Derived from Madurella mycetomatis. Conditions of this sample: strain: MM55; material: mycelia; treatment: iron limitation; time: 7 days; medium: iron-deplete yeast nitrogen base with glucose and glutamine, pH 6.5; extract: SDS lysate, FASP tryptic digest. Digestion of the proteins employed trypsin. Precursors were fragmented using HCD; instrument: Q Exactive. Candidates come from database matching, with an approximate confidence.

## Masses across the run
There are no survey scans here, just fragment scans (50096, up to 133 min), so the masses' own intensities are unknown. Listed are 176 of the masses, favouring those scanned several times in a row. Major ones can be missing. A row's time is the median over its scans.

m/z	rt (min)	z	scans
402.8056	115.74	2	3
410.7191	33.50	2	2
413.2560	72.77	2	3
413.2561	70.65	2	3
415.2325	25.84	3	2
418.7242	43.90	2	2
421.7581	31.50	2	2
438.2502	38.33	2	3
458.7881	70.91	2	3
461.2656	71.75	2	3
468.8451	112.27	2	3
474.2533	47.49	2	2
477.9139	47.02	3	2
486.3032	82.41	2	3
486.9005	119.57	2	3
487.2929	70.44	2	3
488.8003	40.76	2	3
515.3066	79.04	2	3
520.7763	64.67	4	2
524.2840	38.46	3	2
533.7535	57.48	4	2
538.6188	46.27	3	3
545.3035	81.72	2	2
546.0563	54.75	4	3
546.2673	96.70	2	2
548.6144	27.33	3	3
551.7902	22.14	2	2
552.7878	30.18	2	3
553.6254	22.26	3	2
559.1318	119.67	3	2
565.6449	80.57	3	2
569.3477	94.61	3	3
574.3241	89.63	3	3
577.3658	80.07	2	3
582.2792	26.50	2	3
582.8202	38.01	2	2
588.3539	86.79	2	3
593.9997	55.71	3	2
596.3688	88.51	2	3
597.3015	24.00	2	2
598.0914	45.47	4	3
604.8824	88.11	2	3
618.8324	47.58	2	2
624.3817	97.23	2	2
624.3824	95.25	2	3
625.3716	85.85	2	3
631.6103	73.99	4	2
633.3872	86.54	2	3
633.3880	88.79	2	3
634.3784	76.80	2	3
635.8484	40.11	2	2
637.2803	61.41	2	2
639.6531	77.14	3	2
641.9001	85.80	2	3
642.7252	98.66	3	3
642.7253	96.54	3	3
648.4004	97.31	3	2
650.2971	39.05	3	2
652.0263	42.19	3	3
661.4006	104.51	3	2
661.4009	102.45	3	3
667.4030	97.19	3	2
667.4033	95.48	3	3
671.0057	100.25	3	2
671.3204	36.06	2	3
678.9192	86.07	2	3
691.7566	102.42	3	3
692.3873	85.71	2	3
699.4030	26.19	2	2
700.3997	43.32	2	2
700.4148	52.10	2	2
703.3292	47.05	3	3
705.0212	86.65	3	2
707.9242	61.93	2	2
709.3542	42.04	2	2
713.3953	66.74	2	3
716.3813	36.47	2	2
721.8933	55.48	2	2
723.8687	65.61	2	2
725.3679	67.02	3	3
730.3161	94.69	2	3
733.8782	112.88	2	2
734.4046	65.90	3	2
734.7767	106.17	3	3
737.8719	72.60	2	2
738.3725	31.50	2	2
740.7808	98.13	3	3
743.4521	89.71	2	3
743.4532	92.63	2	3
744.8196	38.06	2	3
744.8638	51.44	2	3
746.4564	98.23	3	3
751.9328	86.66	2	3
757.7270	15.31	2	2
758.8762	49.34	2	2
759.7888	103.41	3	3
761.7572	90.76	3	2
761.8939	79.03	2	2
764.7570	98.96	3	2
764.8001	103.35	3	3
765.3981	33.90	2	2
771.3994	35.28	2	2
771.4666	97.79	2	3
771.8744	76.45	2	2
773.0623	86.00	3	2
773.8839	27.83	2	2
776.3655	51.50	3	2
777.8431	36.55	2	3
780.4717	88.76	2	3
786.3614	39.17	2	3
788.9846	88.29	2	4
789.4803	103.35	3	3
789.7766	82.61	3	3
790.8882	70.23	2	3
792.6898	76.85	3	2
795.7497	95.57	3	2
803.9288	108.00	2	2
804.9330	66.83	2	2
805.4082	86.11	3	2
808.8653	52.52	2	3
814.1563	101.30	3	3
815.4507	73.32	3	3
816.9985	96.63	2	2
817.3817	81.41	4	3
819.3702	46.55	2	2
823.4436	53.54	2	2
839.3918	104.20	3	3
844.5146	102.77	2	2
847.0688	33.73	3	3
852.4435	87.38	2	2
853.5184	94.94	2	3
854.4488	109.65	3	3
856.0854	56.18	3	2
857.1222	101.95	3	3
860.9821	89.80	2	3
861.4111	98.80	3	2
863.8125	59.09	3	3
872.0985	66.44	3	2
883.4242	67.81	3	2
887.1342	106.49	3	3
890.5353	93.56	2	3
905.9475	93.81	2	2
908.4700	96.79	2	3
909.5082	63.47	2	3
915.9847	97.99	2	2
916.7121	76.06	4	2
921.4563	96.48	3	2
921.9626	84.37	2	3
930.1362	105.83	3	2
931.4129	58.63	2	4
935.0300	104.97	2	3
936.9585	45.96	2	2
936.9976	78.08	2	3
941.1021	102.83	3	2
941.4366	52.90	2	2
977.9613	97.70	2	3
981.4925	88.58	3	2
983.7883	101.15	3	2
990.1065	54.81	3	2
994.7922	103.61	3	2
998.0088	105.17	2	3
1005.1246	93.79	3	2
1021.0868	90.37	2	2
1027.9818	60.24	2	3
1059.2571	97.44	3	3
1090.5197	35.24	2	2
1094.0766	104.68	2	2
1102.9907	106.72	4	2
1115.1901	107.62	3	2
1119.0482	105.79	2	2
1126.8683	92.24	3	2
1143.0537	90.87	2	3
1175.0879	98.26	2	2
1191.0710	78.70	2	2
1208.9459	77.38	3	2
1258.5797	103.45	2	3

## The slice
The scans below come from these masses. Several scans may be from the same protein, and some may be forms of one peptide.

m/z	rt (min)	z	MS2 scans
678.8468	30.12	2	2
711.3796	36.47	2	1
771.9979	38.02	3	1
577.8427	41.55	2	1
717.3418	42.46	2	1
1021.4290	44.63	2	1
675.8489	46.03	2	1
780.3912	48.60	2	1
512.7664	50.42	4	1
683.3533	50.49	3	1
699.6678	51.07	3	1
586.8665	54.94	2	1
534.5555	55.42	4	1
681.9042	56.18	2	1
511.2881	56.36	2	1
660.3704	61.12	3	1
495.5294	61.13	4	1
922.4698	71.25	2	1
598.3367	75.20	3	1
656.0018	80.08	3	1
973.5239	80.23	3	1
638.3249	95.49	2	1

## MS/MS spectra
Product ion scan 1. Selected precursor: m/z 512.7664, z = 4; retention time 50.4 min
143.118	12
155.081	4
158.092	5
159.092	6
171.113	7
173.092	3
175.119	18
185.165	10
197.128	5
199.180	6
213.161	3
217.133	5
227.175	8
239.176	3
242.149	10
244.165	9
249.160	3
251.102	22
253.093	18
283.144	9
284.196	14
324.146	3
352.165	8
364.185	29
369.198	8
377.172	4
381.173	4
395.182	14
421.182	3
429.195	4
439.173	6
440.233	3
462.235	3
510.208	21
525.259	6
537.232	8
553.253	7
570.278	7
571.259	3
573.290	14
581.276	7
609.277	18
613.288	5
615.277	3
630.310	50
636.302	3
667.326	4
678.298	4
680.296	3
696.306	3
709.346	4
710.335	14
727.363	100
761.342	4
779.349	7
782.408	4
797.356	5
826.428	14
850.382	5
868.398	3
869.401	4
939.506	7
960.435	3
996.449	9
Candidate: AWHDVSTAAGIIVPGGFGHR (confidence 0.99)
Explained peaks: [(175.119, "y1"), (369.198, "y3"), (573.290, "y5"), (630.310, "y6"), (727.363, "y7"), (364.185, "y7++"), (826.428, "y8"), (939.506, "y9"), (395.182, "b3"), (510.208, "b4"), (609.277, "b5"), (696.306, "b6"), (797.356, "b7"), (868.398, "b8"), (996.449, "b10"), (158.092, "y1-NH3"), (613.288, "y6-NH3"), (710.335, "y7-NH3"), (377.172, "b3-H2O"), (678.298, "b6-H2O"), (779.349, "b7-H2O"), (850.382, "b8-H2O"), (143.118, "internal-GI-CO"), (155.081, "internal-PG"), (171.113, "internal-GI"), (173.092, "internal-TA"), (185.165, "internal-IV-CO"), (197.128, "internal-VP"), (199.180, "internal-II-CO"), (213.161, "internal-IV"), (227.175, "internal-II"), (242.149, "internal-AGI"), (253.093, "internal-HD"), (284.196, "internal-GII"), (324.146, "internal-WH"), (439.173, "internal-WHD"), (553.253, "internal-PGGFGH"), (159.092, "immonium W")]

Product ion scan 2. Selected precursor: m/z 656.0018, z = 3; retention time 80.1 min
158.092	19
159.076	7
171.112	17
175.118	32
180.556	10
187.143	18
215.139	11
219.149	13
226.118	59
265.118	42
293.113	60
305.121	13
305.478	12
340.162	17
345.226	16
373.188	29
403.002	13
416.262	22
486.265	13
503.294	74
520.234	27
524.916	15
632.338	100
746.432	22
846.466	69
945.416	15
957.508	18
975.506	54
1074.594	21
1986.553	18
Candidate: YEINPQFVETLESAGLR (confidence 0.99)
Explained peaks: [(175.118, "y1"), (345.226, "y3"), (416.262, "y4"), (503.294, "y5"), (632.338, "y6"), (846.466, "y8"), (975.506, "y9"), (1074.594, "y10"), (293.113, "b2"), (520.234, "b4"), (158.092, "y1-NH3"), (486.265, "y5-NH3"), (957.508, "y9-H2O"), (265.118, "a2"), (159.076, "internal-SA"), (171.112, "internal-GL"), (187.143, "internal-TL-CO"), (215.139, "internal-TL"), (226.118, "internal-PQ"), (340.162, "internal-NPQ"), (373.188, "internal-PQF")]

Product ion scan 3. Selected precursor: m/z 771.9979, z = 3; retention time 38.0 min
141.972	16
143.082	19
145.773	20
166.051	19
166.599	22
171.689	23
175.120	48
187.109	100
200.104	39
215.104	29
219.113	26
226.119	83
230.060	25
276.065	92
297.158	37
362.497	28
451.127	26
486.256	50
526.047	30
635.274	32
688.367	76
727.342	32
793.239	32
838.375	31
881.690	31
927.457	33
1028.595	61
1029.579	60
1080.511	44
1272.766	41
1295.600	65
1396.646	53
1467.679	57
Candidate: DVC(+57.02)DMPQATSEEFDAQAKDR as its M+1 isotope (confidence 0.90)
Explained peaks: [(175.120, "y1"), (688.367, "y6"), (1295.600, "y11"), (1396.646, "y12"), (1467.679, "y13"), (215.104, "b2"), (838.375, "y15-NH3++"), (187.109, "a2"), (297.158, "internal-PQA")]

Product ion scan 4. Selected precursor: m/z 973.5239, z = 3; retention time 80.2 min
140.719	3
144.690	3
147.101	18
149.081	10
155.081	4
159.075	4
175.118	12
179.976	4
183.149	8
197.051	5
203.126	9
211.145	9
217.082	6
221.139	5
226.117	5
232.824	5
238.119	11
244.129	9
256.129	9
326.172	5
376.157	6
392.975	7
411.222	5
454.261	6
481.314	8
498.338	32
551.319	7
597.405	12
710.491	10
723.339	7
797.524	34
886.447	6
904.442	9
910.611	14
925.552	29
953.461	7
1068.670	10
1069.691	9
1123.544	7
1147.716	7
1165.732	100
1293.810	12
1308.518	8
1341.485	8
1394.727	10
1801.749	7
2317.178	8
Candidate: DKTPLGYEYQTSEIQPGTISLVPILR (confidence 0.90)
Explained peaks: [(175.118, "y1"), (498.338, "y4"), (597.405, "y5"), (710.491, "y6"), (797.524, "y7"), (910.611, "y8"), (1068.670, "y10"), (1165.732, "y11"), (1293.810, "y12"), (244.129, "b2"), (904.442, "b8"), (481.314, "y4-NH3"), (1147.716, "y11-H2O"), (226.117, "b2-H2O"), (886.447, "b8-H2O"), (155.081, "internal-PG"), (159.075, "internal-GT"), (183.149, "internal-PL-CO"), (211.145, "internal-PL"), (217.082, "internal-SE"), (238.119, "internal-PGT-H2O"), (256.129, "internal-PGT"), (723.339, "internal-PLGYEY")]

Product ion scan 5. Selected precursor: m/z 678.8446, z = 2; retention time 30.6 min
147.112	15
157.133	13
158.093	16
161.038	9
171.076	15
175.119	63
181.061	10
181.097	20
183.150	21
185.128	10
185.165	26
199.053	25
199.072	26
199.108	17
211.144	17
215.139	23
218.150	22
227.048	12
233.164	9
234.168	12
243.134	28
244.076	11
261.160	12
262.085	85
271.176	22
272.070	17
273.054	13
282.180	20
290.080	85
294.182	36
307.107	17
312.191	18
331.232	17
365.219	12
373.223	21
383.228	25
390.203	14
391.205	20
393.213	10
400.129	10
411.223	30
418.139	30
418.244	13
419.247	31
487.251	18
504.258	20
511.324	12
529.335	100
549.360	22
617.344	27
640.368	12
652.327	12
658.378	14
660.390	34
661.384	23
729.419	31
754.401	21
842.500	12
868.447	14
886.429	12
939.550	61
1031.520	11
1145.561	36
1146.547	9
Candidate: C(+57.02)EQPLAEPTLAK (confidence 0.99)
Explained peaks: [(147.112, "y1"), (218.150, "y2"), (331.232, "y3"), (529.335, "y5"), (658.378, "y6"), (729.419, "y7"), (842.500, "y8"), (939.550, "y9"), (290.080, "b2"), (418.139, "b3"), (511.324, "y5-H2O"), (640.368, "y6-H2O"), (272.070, "b2-H2O"), (400.129, "b3-H2O"), (262.085, "a2"), (282.180, "internal-PLA"), (294.182, "internal-PTL-H2O"), (312.191, "internal-PTL"), (383.228, "internal-PTLA"), (411.223, "internal-PLAE")]

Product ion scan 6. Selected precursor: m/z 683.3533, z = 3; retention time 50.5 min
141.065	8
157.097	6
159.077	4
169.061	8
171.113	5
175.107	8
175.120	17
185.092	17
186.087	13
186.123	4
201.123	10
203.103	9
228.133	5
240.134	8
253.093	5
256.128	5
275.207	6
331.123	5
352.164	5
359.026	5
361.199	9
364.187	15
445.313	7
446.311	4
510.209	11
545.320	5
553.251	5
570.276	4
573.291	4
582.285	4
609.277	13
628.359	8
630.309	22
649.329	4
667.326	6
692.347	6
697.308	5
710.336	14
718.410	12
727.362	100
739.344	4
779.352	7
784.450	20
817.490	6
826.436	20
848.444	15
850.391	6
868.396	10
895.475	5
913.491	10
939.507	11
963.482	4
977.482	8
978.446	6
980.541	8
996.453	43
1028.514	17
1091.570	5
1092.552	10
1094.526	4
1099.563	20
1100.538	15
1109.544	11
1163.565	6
Same neutral mass as scan 1, in a different charge state and at about the same time. The peaks in common include scan 1's b10, y1, y5, y6, y7, y7++, y8 and y9.
Candidate: AWHDVSTAAGIIVPGGFGHR (confidence 0.99)
Explained peaks: [(175.120, "y1"), (573.291, "y5"), (630.309, "y6"), (727.362, "y7"), (364.187, "y7++"), (826.436, "y8"), (939.507, "y9"), (510.209, "b4"), (609.277, "b5"), (868.396, "b8"), (996.453, "b10"), (1109.544, "b11"), (710.336, "y7-NH3"), (779.352, "b7-H2O"), (850.391, "b8-H2O"), (978.446, "b10-H2O"), (171.113, "internal-GI"), (253.093, "internal-HD"), (352.164, "internal-HDV"), (553.251, "internal-PGGFGH")]

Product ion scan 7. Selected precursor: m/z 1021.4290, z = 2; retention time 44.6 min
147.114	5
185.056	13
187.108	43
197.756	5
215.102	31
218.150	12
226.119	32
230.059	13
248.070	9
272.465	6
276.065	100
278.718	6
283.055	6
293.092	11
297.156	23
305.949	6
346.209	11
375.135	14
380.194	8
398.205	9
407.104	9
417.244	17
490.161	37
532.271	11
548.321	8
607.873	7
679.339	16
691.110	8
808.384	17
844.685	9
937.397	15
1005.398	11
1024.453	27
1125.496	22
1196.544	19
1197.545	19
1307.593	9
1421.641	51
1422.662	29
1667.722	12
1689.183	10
Candidate: DVC(+57.02)DMPQATSEEFDAQAK (confidence 0.99)
Explained peaks: [(147.114, "y1"), (218.150, "y2"), (346.209, "y3"), (417.244, "y4"), (532.271, "y5"), (679.339, "y6"), (808.384, "y7"), (1024.453, "y9"), (1125.496, "y10"), (1196.544, "y11"), (1421.641, "y13"), (1667.722, "y15"), (215.102, "b2"), (375.135, "b3"), (490.161, "b4"), (1307.593, "y12-NH3"), (187.108, "a2"), (226.119, "internal-PQ"), (248.070, "internal-C(+57.02)D-CO"), (276.065, "internal-C(+57.02)D"), (297.156, "internal-PQA"), (398.205, "internal-PQAT"), (407.104, "internal-C(+57.02)DM"), (1197.545, "y11 M+1")]

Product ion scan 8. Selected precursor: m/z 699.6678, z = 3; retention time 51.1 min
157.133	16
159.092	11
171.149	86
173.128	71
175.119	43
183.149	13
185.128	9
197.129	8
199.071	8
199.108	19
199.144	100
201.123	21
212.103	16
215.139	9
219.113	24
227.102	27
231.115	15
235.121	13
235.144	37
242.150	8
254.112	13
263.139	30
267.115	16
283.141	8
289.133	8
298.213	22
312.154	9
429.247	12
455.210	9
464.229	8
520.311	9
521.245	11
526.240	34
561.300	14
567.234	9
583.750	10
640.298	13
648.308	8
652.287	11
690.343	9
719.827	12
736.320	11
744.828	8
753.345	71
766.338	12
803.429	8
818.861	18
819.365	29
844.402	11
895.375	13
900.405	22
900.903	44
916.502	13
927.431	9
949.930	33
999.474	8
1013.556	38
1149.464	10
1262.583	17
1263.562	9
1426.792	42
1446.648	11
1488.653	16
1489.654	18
Candidate: VVVYMPELDRENMGGTMR (confidence 0.99)
Explained peaks: [(175.119, "y1"), (464.229, "y4"), (521.245, "y5"), (652.287, "y6"), (766.338, "y7"), (895.375, "y8"), (526.240, "y9++"), (583.750, "y10++"), (640.298, "y11++"), (753.345, "y13++"), (818.861, "y14++"), (900.405, "y15++"), (949.930, "y16++"), (999.474, "y17++"), (199.144, "b2"), (298.213, "b3"), (289.133, "y2-NH3"), (1149.464, "y10-NH3"), (1262.583, "y11-NH3"), (1488.653, "y13-NH3"), (744.828, "y13-NH3++"), (171.149, "a2"), (199.108, "internal-PE-CO"), (227.102, "internal-PE"), (235.144, "internal-VY-CO"), (263.139, "internal-VY"), (455.210, "internal-PELD"), (819.365, "y14++ M+1"), (900.903, "y15++ M+1"), (1489.654, "y13-NH3 M+1")]

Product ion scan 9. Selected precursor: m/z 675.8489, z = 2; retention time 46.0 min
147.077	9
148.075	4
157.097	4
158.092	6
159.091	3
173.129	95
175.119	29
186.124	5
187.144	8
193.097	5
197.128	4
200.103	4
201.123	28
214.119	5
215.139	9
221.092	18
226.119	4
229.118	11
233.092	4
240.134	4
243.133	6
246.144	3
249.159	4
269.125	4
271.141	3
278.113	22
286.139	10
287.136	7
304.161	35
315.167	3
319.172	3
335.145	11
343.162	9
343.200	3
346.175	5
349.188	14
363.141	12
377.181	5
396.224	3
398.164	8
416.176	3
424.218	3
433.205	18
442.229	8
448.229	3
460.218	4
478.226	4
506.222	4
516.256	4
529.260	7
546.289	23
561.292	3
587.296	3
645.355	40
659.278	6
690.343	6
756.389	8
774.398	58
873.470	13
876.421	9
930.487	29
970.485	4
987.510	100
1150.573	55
Candidate: SLYGGVEVIEER (confidence 0.99)
Explained peaks: [(175.119, "y1"), (304.161, "y2"), (433.205, "y3"), (546.289, "y4"), (645.355, "y5"), (774.398, "y6"), (873.470, "y7"), (930.487, "y8"), (987.510, "y9"), (1150.573, "y10"), (201.123, "b2"), (478.226, "b5"), (158.092, "y1-NH3"), (287.136, "y2-NH3"), (416.176, "y3-NH3"), (529.260, "y4-NH3"), (756.389, "y6-H2O"), (970.485, "y9-NH3"), (346.175, "b3-H2O"), (460.218, "b5-H2O"), (173.129, "a2"), (157.097, "internal-GV"), (193.097, "internal-YG-CO"), (214.119, "internal-GGV"), (215.139, "internal-IE-CO"), (221.092, "internal-YG"), (229.118, "internal-VE"), (243.133, "internal-IE"), (278.113, "internal-YGG"), (286.139, "internal-GVE"), (343.162, "internal-GGVE"), (377.181, "internal-YGGV")]

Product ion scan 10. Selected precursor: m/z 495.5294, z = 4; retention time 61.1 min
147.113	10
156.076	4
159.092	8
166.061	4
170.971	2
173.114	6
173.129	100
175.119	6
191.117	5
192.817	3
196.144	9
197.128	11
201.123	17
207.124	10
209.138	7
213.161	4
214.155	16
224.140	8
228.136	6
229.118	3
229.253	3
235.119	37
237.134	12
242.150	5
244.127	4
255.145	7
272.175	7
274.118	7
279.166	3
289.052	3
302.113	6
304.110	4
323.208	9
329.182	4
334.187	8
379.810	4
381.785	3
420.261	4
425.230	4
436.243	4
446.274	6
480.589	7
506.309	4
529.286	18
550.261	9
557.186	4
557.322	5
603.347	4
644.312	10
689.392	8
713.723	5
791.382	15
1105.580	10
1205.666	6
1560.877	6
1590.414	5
Candidate: TVQIVPHVTDSIKDWLK (confidence 0.90)
Explained peaks: [(147.113, "y1"), (446.274, "y3"), (689.392, "y5"), (1105.580, "y9"), (201.123, "b2"), (329.182, "b3"), (173.129, "a2"), (334.187, "internal-VPH"), (550.261, "internal-PHVTD"), (159.092, "immonium W")]

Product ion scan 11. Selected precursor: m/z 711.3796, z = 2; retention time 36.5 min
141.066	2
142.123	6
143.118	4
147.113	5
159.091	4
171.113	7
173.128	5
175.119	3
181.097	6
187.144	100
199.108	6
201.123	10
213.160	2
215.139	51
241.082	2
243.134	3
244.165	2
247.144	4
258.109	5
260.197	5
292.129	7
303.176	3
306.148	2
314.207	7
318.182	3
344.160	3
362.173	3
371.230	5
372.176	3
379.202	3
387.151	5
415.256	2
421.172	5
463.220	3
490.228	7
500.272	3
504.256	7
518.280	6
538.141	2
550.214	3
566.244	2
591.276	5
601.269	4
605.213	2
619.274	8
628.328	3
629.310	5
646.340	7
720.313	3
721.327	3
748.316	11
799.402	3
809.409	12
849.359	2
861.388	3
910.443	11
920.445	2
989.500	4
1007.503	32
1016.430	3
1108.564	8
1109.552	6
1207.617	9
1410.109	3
Candidate: TIVTPTYQEELK (confidence 0.99)
Explained peaks: [(147.113, "y1"), (260.197, "y2"), (518.280, "y4"), (646.340, "y5"), (809.409, "y6"), (910.443, "y7"), (1007.503, "y8"), (504.256, "y8++"), (1207.617, "y10"), (215.139, "b2"), (314.207, "b3"), (415.256, "b4"), (371.230, "y3-H2O"), (500.272, "y4-H2O"), (628.328, "y5-H2O"), (629.310, "y5-NH3"), (989.500, "y8-H2O"), (187.144, "a2"), (171.113, "internal-TP-CO"), (173.128, "internal-VT-CO"), (181.097, "internal-TP-H2O"), (199.108, "internal-TP"), (201.123, "internal-VT"), (213.160, "internal-IV"), (243.134, "internal-EL"), (258.109, "internal-QE"), (292.129, "internal-YQ"), (344.160, "internal-PTY-H2O"), (362.173, "internal-PTY"), (372.176, "internal-EEL"), (387.151, "internal-QEE"), (421.172, "internal-YQE"), (463.220, "internal-TPTY"), (490.228, "internal-PTYQ"), (550.214, "internal-YQEE"), (619.274, "internal-PTYQE"), (748.316, "internal-PTYQEE")]

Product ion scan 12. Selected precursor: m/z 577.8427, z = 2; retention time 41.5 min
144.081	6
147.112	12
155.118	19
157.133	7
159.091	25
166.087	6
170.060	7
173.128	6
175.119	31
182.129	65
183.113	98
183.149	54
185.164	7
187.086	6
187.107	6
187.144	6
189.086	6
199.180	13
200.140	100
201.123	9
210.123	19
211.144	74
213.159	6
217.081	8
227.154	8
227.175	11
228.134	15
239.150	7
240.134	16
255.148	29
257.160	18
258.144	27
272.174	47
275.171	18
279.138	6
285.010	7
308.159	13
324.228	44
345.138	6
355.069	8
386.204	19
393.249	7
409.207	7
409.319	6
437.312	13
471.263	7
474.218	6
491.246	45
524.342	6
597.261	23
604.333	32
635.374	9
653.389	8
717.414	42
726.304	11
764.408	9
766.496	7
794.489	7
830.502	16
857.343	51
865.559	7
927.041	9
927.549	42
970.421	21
Candidate: QVPLLLSEQK (confidence 0.99)
Explained peaks: [(147.112, "y1"), (275.171, "y2"), (491.246, "y4"), (604.333, "y5"), (717.414, "y6"), (830.502, "y7"), (927.549, "y8"), (228.134, "b2"), (257.160, "y2-H2O"), (258.144, "y2-NH3"), (386.204, "y3-H2O"), (474.218, "y4-NH3"), (210.123, "b2-H2O"), (308.159, "b3-NH3"), (200.140, "a2"), (324.228, "internal-PLL"), (345.138, "internal-SEQ"), (437.312, "internal-PLLL"), (524.342, "internal-PLLLS"), (653.389, "internal-PLLLSE")]

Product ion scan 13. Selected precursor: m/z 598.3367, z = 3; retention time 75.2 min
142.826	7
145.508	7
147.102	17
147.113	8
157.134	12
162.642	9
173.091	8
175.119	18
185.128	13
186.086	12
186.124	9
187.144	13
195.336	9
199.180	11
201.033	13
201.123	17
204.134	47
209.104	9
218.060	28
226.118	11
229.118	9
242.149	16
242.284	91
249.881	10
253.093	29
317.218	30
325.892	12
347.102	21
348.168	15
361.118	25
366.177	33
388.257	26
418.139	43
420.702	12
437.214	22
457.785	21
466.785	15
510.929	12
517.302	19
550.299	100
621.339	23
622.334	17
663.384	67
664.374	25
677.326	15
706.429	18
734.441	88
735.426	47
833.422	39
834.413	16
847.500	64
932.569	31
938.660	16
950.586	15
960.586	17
Candidate: ALIHDIALIVGC(+57.02)EALGK (confidence 0.99)
Explained peaks: [(147.113, "y1"), (204.134, "y2"), (317.218, "y3"), (388.257, "y4"), (517.302, "y5"), (677.326, "y6"), (833.422, "y8"), (185.128, "b2"), (550.299, "b5"), (663.384, "b6"), (847.500, "b8"), (960.586, "b9"), (186.124, "y2-H2O"), (157.134, "a2"), (242.149, "internal-ALG"), (347.102, "internal-GC(+57.02)E"), (361.118, "internal-C(+57.02)EA"), (366.177, "internal-IHD"), (418.139, "internal-GC(+57.02)EA"), (437.214, "internal-HDIA")]

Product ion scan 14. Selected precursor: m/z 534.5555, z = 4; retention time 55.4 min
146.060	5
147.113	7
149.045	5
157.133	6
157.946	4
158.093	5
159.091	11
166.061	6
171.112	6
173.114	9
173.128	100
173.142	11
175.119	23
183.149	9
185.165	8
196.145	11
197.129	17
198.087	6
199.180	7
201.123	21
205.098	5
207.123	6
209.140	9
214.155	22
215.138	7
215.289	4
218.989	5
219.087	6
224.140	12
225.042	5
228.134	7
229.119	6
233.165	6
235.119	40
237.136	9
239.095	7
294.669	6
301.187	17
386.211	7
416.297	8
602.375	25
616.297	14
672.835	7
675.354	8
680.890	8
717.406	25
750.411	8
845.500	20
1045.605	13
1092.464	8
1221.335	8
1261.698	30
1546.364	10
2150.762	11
Relative to scan 10, the neutral mass is about 156.10 Da heavier. The peaks in common include scan 10's b2. Moved by the same mass: that scan's y3 to 602.375 (y4 here), y5 to 845.500 (y6 here), y9 to 1261.698 (y10 here).
Candidate: TVQIVPHVTDSIKDWLKR (confidence 0.99)
Explained peaks: [(175.119, "y1"), (416.297, "y3"), (602.375, "y4"), (717.406, "y5"), (845.500, "y6"), (1045.605, "y8"), (1261.698, "y10"), (680.890, "y11++"), (201.123, "b2"), (158.093, "y1-NH3"), (173.128, "a2"), (301.187, "a3"), (197.129, "internal-VP"), (207.123, "internal-PH-CO"), (209.140, "internal-HV-CO"), (228.134, "internal-VQ"), (235.119, "internal-PH"), (237.136, "internal-HV"), (159.091, "immonium W")]

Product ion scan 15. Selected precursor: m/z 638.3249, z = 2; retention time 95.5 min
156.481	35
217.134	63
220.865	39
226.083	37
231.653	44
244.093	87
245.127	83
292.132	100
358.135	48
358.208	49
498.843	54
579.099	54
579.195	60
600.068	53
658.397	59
Candidate: ENNIPFLGVC(+57.02)L (confidence 0.60) or something else (confidence 0.40)
Explained peaks: [(292.132, "y2"), (244.093, "b2"), (358.135, "b3"), (226.083, "b2-H2O")]

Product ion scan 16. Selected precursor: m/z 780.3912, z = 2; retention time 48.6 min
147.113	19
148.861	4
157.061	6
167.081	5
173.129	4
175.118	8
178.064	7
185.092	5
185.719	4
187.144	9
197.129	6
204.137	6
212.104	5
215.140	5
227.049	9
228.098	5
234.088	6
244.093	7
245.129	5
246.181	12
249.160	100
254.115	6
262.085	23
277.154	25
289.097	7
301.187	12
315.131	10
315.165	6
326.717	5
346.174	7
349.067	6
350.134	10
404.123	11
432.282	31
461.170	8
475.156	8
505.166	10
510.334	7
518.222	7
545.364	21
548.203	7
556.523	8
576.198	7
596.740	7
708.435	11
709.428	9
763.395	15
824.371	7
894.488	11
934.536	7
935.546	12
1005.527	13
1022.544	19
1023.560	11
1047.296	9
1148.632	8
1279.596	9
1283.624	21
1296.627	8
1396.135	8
Candidate: YITC(+57.02)QDAYLSVVK (confidence 0.99)
Explained peaks: [(147.113, "y1"), (246.181, "y2"), (432.282, "y4"), (545.364, "y5"), (708.435, "y6"), (894.488, "y8"), (1022.544, "y9"), (1283.624, "y11"), (277.154, "b2"), (1005.527, "y9-NH3"), (249.160, "a2"), (187.144, "internal-IT-CO"), (197.129, "internal-IT-H2O"), (215.140, "internal-IT"), (234.088, "internal-TC(+57.02)-CO"), (244.093, "internal-QD"), (262.085, "internal-TC(+57.02)"), (289.097, "internal-C(+57.02)Q"), (315.131, "internal-QDA"), (350.134, "internal-DAY"), (404.123, "internal-C(+57.02)QD"), (475.156, "internal-C(+57.02)QDA")]

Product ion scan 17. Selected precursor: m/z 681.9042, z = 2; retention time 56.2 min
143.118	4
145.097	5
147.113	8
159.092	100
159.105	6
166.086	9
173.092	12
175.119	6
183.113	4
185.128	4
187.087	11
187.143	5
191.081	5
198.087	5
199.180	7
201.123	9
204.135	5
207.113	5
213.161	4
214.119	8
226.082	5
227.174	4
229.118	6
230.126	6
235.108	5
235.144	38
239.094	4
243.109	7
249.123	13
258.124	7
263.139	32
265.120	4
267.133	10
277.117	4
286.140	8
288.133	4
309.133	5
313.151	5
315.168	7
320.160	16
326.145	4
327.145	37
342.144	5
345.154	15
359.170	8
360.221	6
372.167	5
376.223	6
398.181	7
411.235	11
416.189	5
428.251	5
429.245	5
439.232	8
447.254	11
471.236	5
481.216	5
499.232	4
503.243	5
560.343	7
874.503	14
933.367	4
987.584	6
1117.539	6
Candidate: YVLITGGVISGVGK (confidence 0.99)
Explained peaks: [(147.113, "y1"), (204.135, "y2"), (360.221, "y4"), (447.254, "y5"), (560.343, "y6"), (874.503, "y10"), (987.584, "y11"), (263.139, "b2"), (376.223, "b3"), (429.245, "y5-H2O"), (235.144, "a2"), (214.119, "internal-GGV"), (315.168, "internal-TGGV")]

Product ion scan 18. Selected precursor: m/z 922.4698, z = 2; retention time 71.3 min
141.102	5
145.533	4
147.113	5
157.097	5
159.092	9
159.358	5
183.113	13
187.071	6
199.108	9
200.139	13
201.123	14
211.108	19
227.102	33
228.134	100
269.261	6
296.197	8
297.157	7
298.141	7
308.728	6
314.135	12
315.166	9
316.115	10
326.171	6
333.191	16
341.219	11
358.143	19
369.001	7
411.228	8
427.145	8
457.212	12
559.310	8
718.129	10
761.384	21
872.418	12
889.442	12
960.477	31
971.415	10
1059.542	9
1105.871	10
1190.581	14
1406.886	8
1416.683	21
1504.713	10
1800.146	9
Candidate: INISPEMVAQGEELWK (confidence 0.99)
Explained peaks: [(147.113, "y1"), (333.191, "y2"), (761.384, "y6"), (889.442, "y7"), (960.477, "y8"), (1059.542, "y9"), (1190.581, "y10"), (1416.683, "y12"), (228.134, "b2"), (341.219, "b3"), (872.418, "y7-NH3"), (211.108, "b2-NH3"), (411.228, "b4-NH3"), (200.139, "a2"), (183.113, "internal-IS-H2O"), (187.071, "internal-GE"), (199.108, "internal-PE-CO"), (201.123, "internal-IS"), (227.102, "internal-PE"), (297.157, "internal-NIS-H2O"), (314.135, "internal-SPE"), (315.166, "internal-NIS"), (316.115, "internal-GEE"), (358.143, "internal-PEM"), (457.212, "internal-PEMV"), (159.092, "immonium W")]

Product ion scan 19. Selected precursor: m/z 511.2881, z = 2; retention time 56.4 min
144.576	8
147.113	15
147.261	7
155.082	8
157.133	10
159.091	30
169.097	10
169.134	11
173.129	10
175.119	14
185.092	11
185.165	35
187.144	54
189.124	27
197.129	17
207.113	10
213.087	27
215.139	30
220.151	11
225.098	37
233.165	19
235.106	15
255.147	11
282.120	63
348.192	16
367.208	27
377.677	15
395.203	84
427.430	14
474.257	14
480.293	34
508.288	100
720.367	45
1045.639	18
Candidate: SHGLIPDIVA (confidence 0.99)
Explained peaks: [(189.124, "y2"), (225.098, "b2"), (282.120, "b3"), (395.203, "b4"), (508.288, "b5"), (720.367, "b7"), (367.208, "a4"), (480.293, "a5"), (185.092, "internal-PD-CO"), (213.087, "internal-PD")]

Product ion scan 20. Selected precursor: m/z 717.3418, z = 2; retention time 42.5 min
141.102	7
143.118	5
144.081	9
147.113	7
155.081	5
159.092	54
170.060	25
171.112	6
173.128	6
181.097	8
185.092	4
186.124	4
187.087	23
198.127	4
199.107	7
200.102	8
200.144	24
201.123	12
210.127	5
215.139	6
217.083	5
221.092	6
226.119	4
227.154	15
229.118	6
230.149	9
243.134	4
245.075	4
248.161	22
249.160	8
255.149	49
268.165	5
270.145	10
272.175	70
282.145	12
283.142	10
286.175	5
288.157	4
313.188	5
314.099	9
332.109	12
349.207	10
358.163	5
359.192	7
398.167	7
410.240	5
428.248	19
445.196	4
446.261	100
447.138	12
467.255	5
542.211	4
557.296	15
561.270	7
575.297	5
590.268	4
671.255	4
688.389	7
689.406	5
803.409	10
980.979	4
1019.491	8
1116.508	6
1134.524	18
Candidate: WIDSEDLEPTTK (confidence 0.99)
Explained peaks: [(147.113, "y1"), (248.161, "y2"), (349.207, "y3"), (446.261, "y4"), (575.297, "y5"), (688.389, "y6"), (803.409, "y7"), (1019.491, "y9"), (1134.524, "y10"), (230.149, "y2-H2O"), (428.248, "y4-H2O"), (557.296, "y5-H2O"), (1116.508, "y10-H2O"), (272.175, "a2"), (171.112, "internal-PT-CO"), (181.097, "internal-PT-H2O"), (199.107, "internal-PT"), (201.123, "internal-ID-CO"), (215.139, "internal-LE-CO"), (217.083, "internal-SE"), (229.118, "internal-ID"), (243.134, "internal-LE"), (245.075, "internal-ED"), (314.099, "internal-DSE-H2O"), (332.109, "internal-DSE"), (358.163, "internal-EDL"), (445.196, "internal-IDSE"), (447.138, "internal-DSED"), (159.092, "immonium W")]

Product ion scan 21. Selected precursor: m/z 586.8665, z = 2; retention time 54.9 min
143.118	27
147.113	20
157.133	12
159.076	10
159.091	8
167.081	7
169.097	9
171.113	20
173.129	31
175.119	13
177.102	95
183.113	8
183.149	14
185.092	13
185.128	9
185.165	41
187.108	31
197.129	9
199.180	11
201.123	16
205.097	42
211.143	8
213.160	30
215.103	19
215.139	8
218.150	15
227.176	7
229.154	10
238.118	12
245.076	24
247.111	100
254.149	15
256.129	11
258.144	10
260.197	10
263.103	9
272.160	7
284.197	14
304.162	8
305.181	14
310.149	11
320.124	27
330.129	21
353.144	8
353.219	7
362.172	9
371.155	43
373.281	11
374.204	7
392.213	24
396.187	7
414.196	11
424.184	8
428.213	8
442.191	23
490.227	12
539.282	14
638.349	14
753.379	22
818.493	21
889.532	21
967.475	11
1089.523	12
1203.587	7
Candidate: GIIASSTGLLLK (confidence 0.90)
Explained peaks: [(147.113, "y1"), (260.197, "y2"), (373.281, "y3"), (818.493, "y8"), (889.532, "y9"), (171.113, "b2"), (284.197, "b3"), (143.118, "a2")]

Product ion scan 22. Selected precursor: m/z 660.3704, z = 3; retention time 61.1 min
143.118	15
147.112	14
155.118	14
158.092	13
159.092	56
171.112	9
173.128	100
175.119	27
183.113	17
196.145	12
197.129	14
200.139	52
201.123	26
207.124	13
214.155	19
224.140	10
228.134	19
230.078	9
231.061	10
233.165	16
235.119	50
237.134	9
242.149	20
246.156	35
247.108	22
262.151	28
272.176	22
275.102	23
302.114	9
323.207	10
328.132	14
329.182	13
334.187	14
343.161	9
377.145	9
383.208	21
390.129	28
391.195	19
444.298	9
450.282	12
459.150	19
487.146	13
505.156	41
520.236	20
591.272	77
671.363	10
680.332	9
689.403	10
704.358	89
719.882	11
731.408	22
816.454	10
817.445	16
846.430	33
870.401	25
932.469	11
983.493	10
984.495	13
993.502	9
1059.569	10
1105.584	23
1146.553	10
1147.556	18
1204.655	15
Same neutral mass as scan 10, in a different charge state and at about the same time. Recurring here: scan 10's b2, b3, y1, y5 and y9.
Candidate: TVQIVPHVTDSIKDWLK (confidence 0.99)
Explained peaks: [(147.112, "y1"), (689.403, "y5"), (1105.584, "y9"), (1204.655, "y10"), (671.363, "y11++"), (719.882, "y12++"), (201.123, "b2"), (329.182, "b3"), (817.445, "y14-NH3++"), (183.113, "b2-H2O"), (173.128, "a2"), (334.187, "internal-VPH"), (159.092, "immonium W")]

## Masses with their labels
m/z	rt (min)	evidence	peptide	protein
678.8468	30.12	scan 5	C(+57.02)EQPLAEPTLAK	CTP synthase (A0A175VNK9)
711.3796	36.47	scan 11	TIVTPTYQEELK	CTP synthase (A0A175VNK9)
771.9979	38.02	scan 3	DVC(+57.02)DMPQATSEEFDAQAKDR as its M+1 isotope	CTP synthase (A0A175VNK9)
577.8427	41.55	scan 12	QVPLLLSEQK	CTP synthase (A0A175VNK9)
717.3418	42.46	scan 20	WIDSEDLEPTTK	CTP synthase (A0A175VNK9)
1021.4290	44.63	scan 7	DVC(+57.02)DMPQATSEEFDAQAK	CTP synthase (A0A175VNK9)
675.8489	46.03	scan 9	SLYGGVEVIEER	CTP synthase (A0A175VNK9)
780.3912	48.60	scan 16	YITC(+57.02)QDAYLSVVK	CTP synthase (A0A175VNK9)
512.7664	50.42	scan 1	AWHDVSTAAGIIVPGGFGHR	CTP synthase (A0A175VNK9)
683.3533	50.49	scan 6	AWHDVSTAAGIIVPGGFGHR	CTP synthase (A0A175VNK9)
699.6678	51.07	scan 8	VVVYMPELDRENMGGTMR	CTP synthase (A0A175VNK9)
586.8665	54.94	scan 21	GIIASSTGLLLK	CTP synthase (A0A175VNK9)
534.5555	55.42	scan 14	TVQIVPHVTDSIKDWLKR	CTP synthase (A0A175VNK9)
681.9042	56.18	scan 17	YVLITGGVISGVGK	CTP synthase (A0A175VNK9)
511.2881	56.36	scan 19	SHGLIPDIVA	CTP synthase (A0A175VNK9)
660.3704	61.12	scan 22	TVQIVPHVTDSIKDWLK	CTP synthase (A0A175VNK9)
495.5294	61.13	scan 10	TVQIVPHVTDSIKDWLK	CTP synthase (A0A175VNK9)
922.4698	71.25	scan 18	INISPEMVAQGEELWK	CTP synthase (A0A175VNK9)
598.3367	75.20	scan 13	ALIHDIALIVGC(+57.02)EALGK	uracil phosphoribosyltransferase (A0A175W5X9)
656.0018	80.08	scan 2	YEINPQFVETLESAGLR	CTP synthase (A0A175VNK9)
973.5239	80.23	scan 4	DKTPLGYEYQTSEIQPGTISLVPILR	uracil phosphoribosyltransferase (A0A175W5X9)
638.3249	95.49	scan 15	ENNIPFLGVC(+57.02)L (uncertain)	CTP synthase (A0A175VNK9), if the peptide is right

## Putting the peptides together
- Scans 1, 2, 3, 5, 6, 7, 8, 9, 10, 11, 12, 14, 16, 17, 18, 19, 20, 21 and 22: 17 peptides of CTP synthase (MMYC01_210258, A0A175VNK9). These scans cover residues 3-28, 110-127, 204-213, 216-227, 250-259, 273-288, 292-303, 310-322, 339-350, 361-380, 416-453, 472-483 and 488-504 of its 580 residues. Scan 15 may belong here too.
- Scans 4 and 13: 2 peptides of uracil phosphoribosyltransferase (MMYC01_204744, A0A175W5X9). These scans cover residues 35-51 and 61-86 of its 229 residues.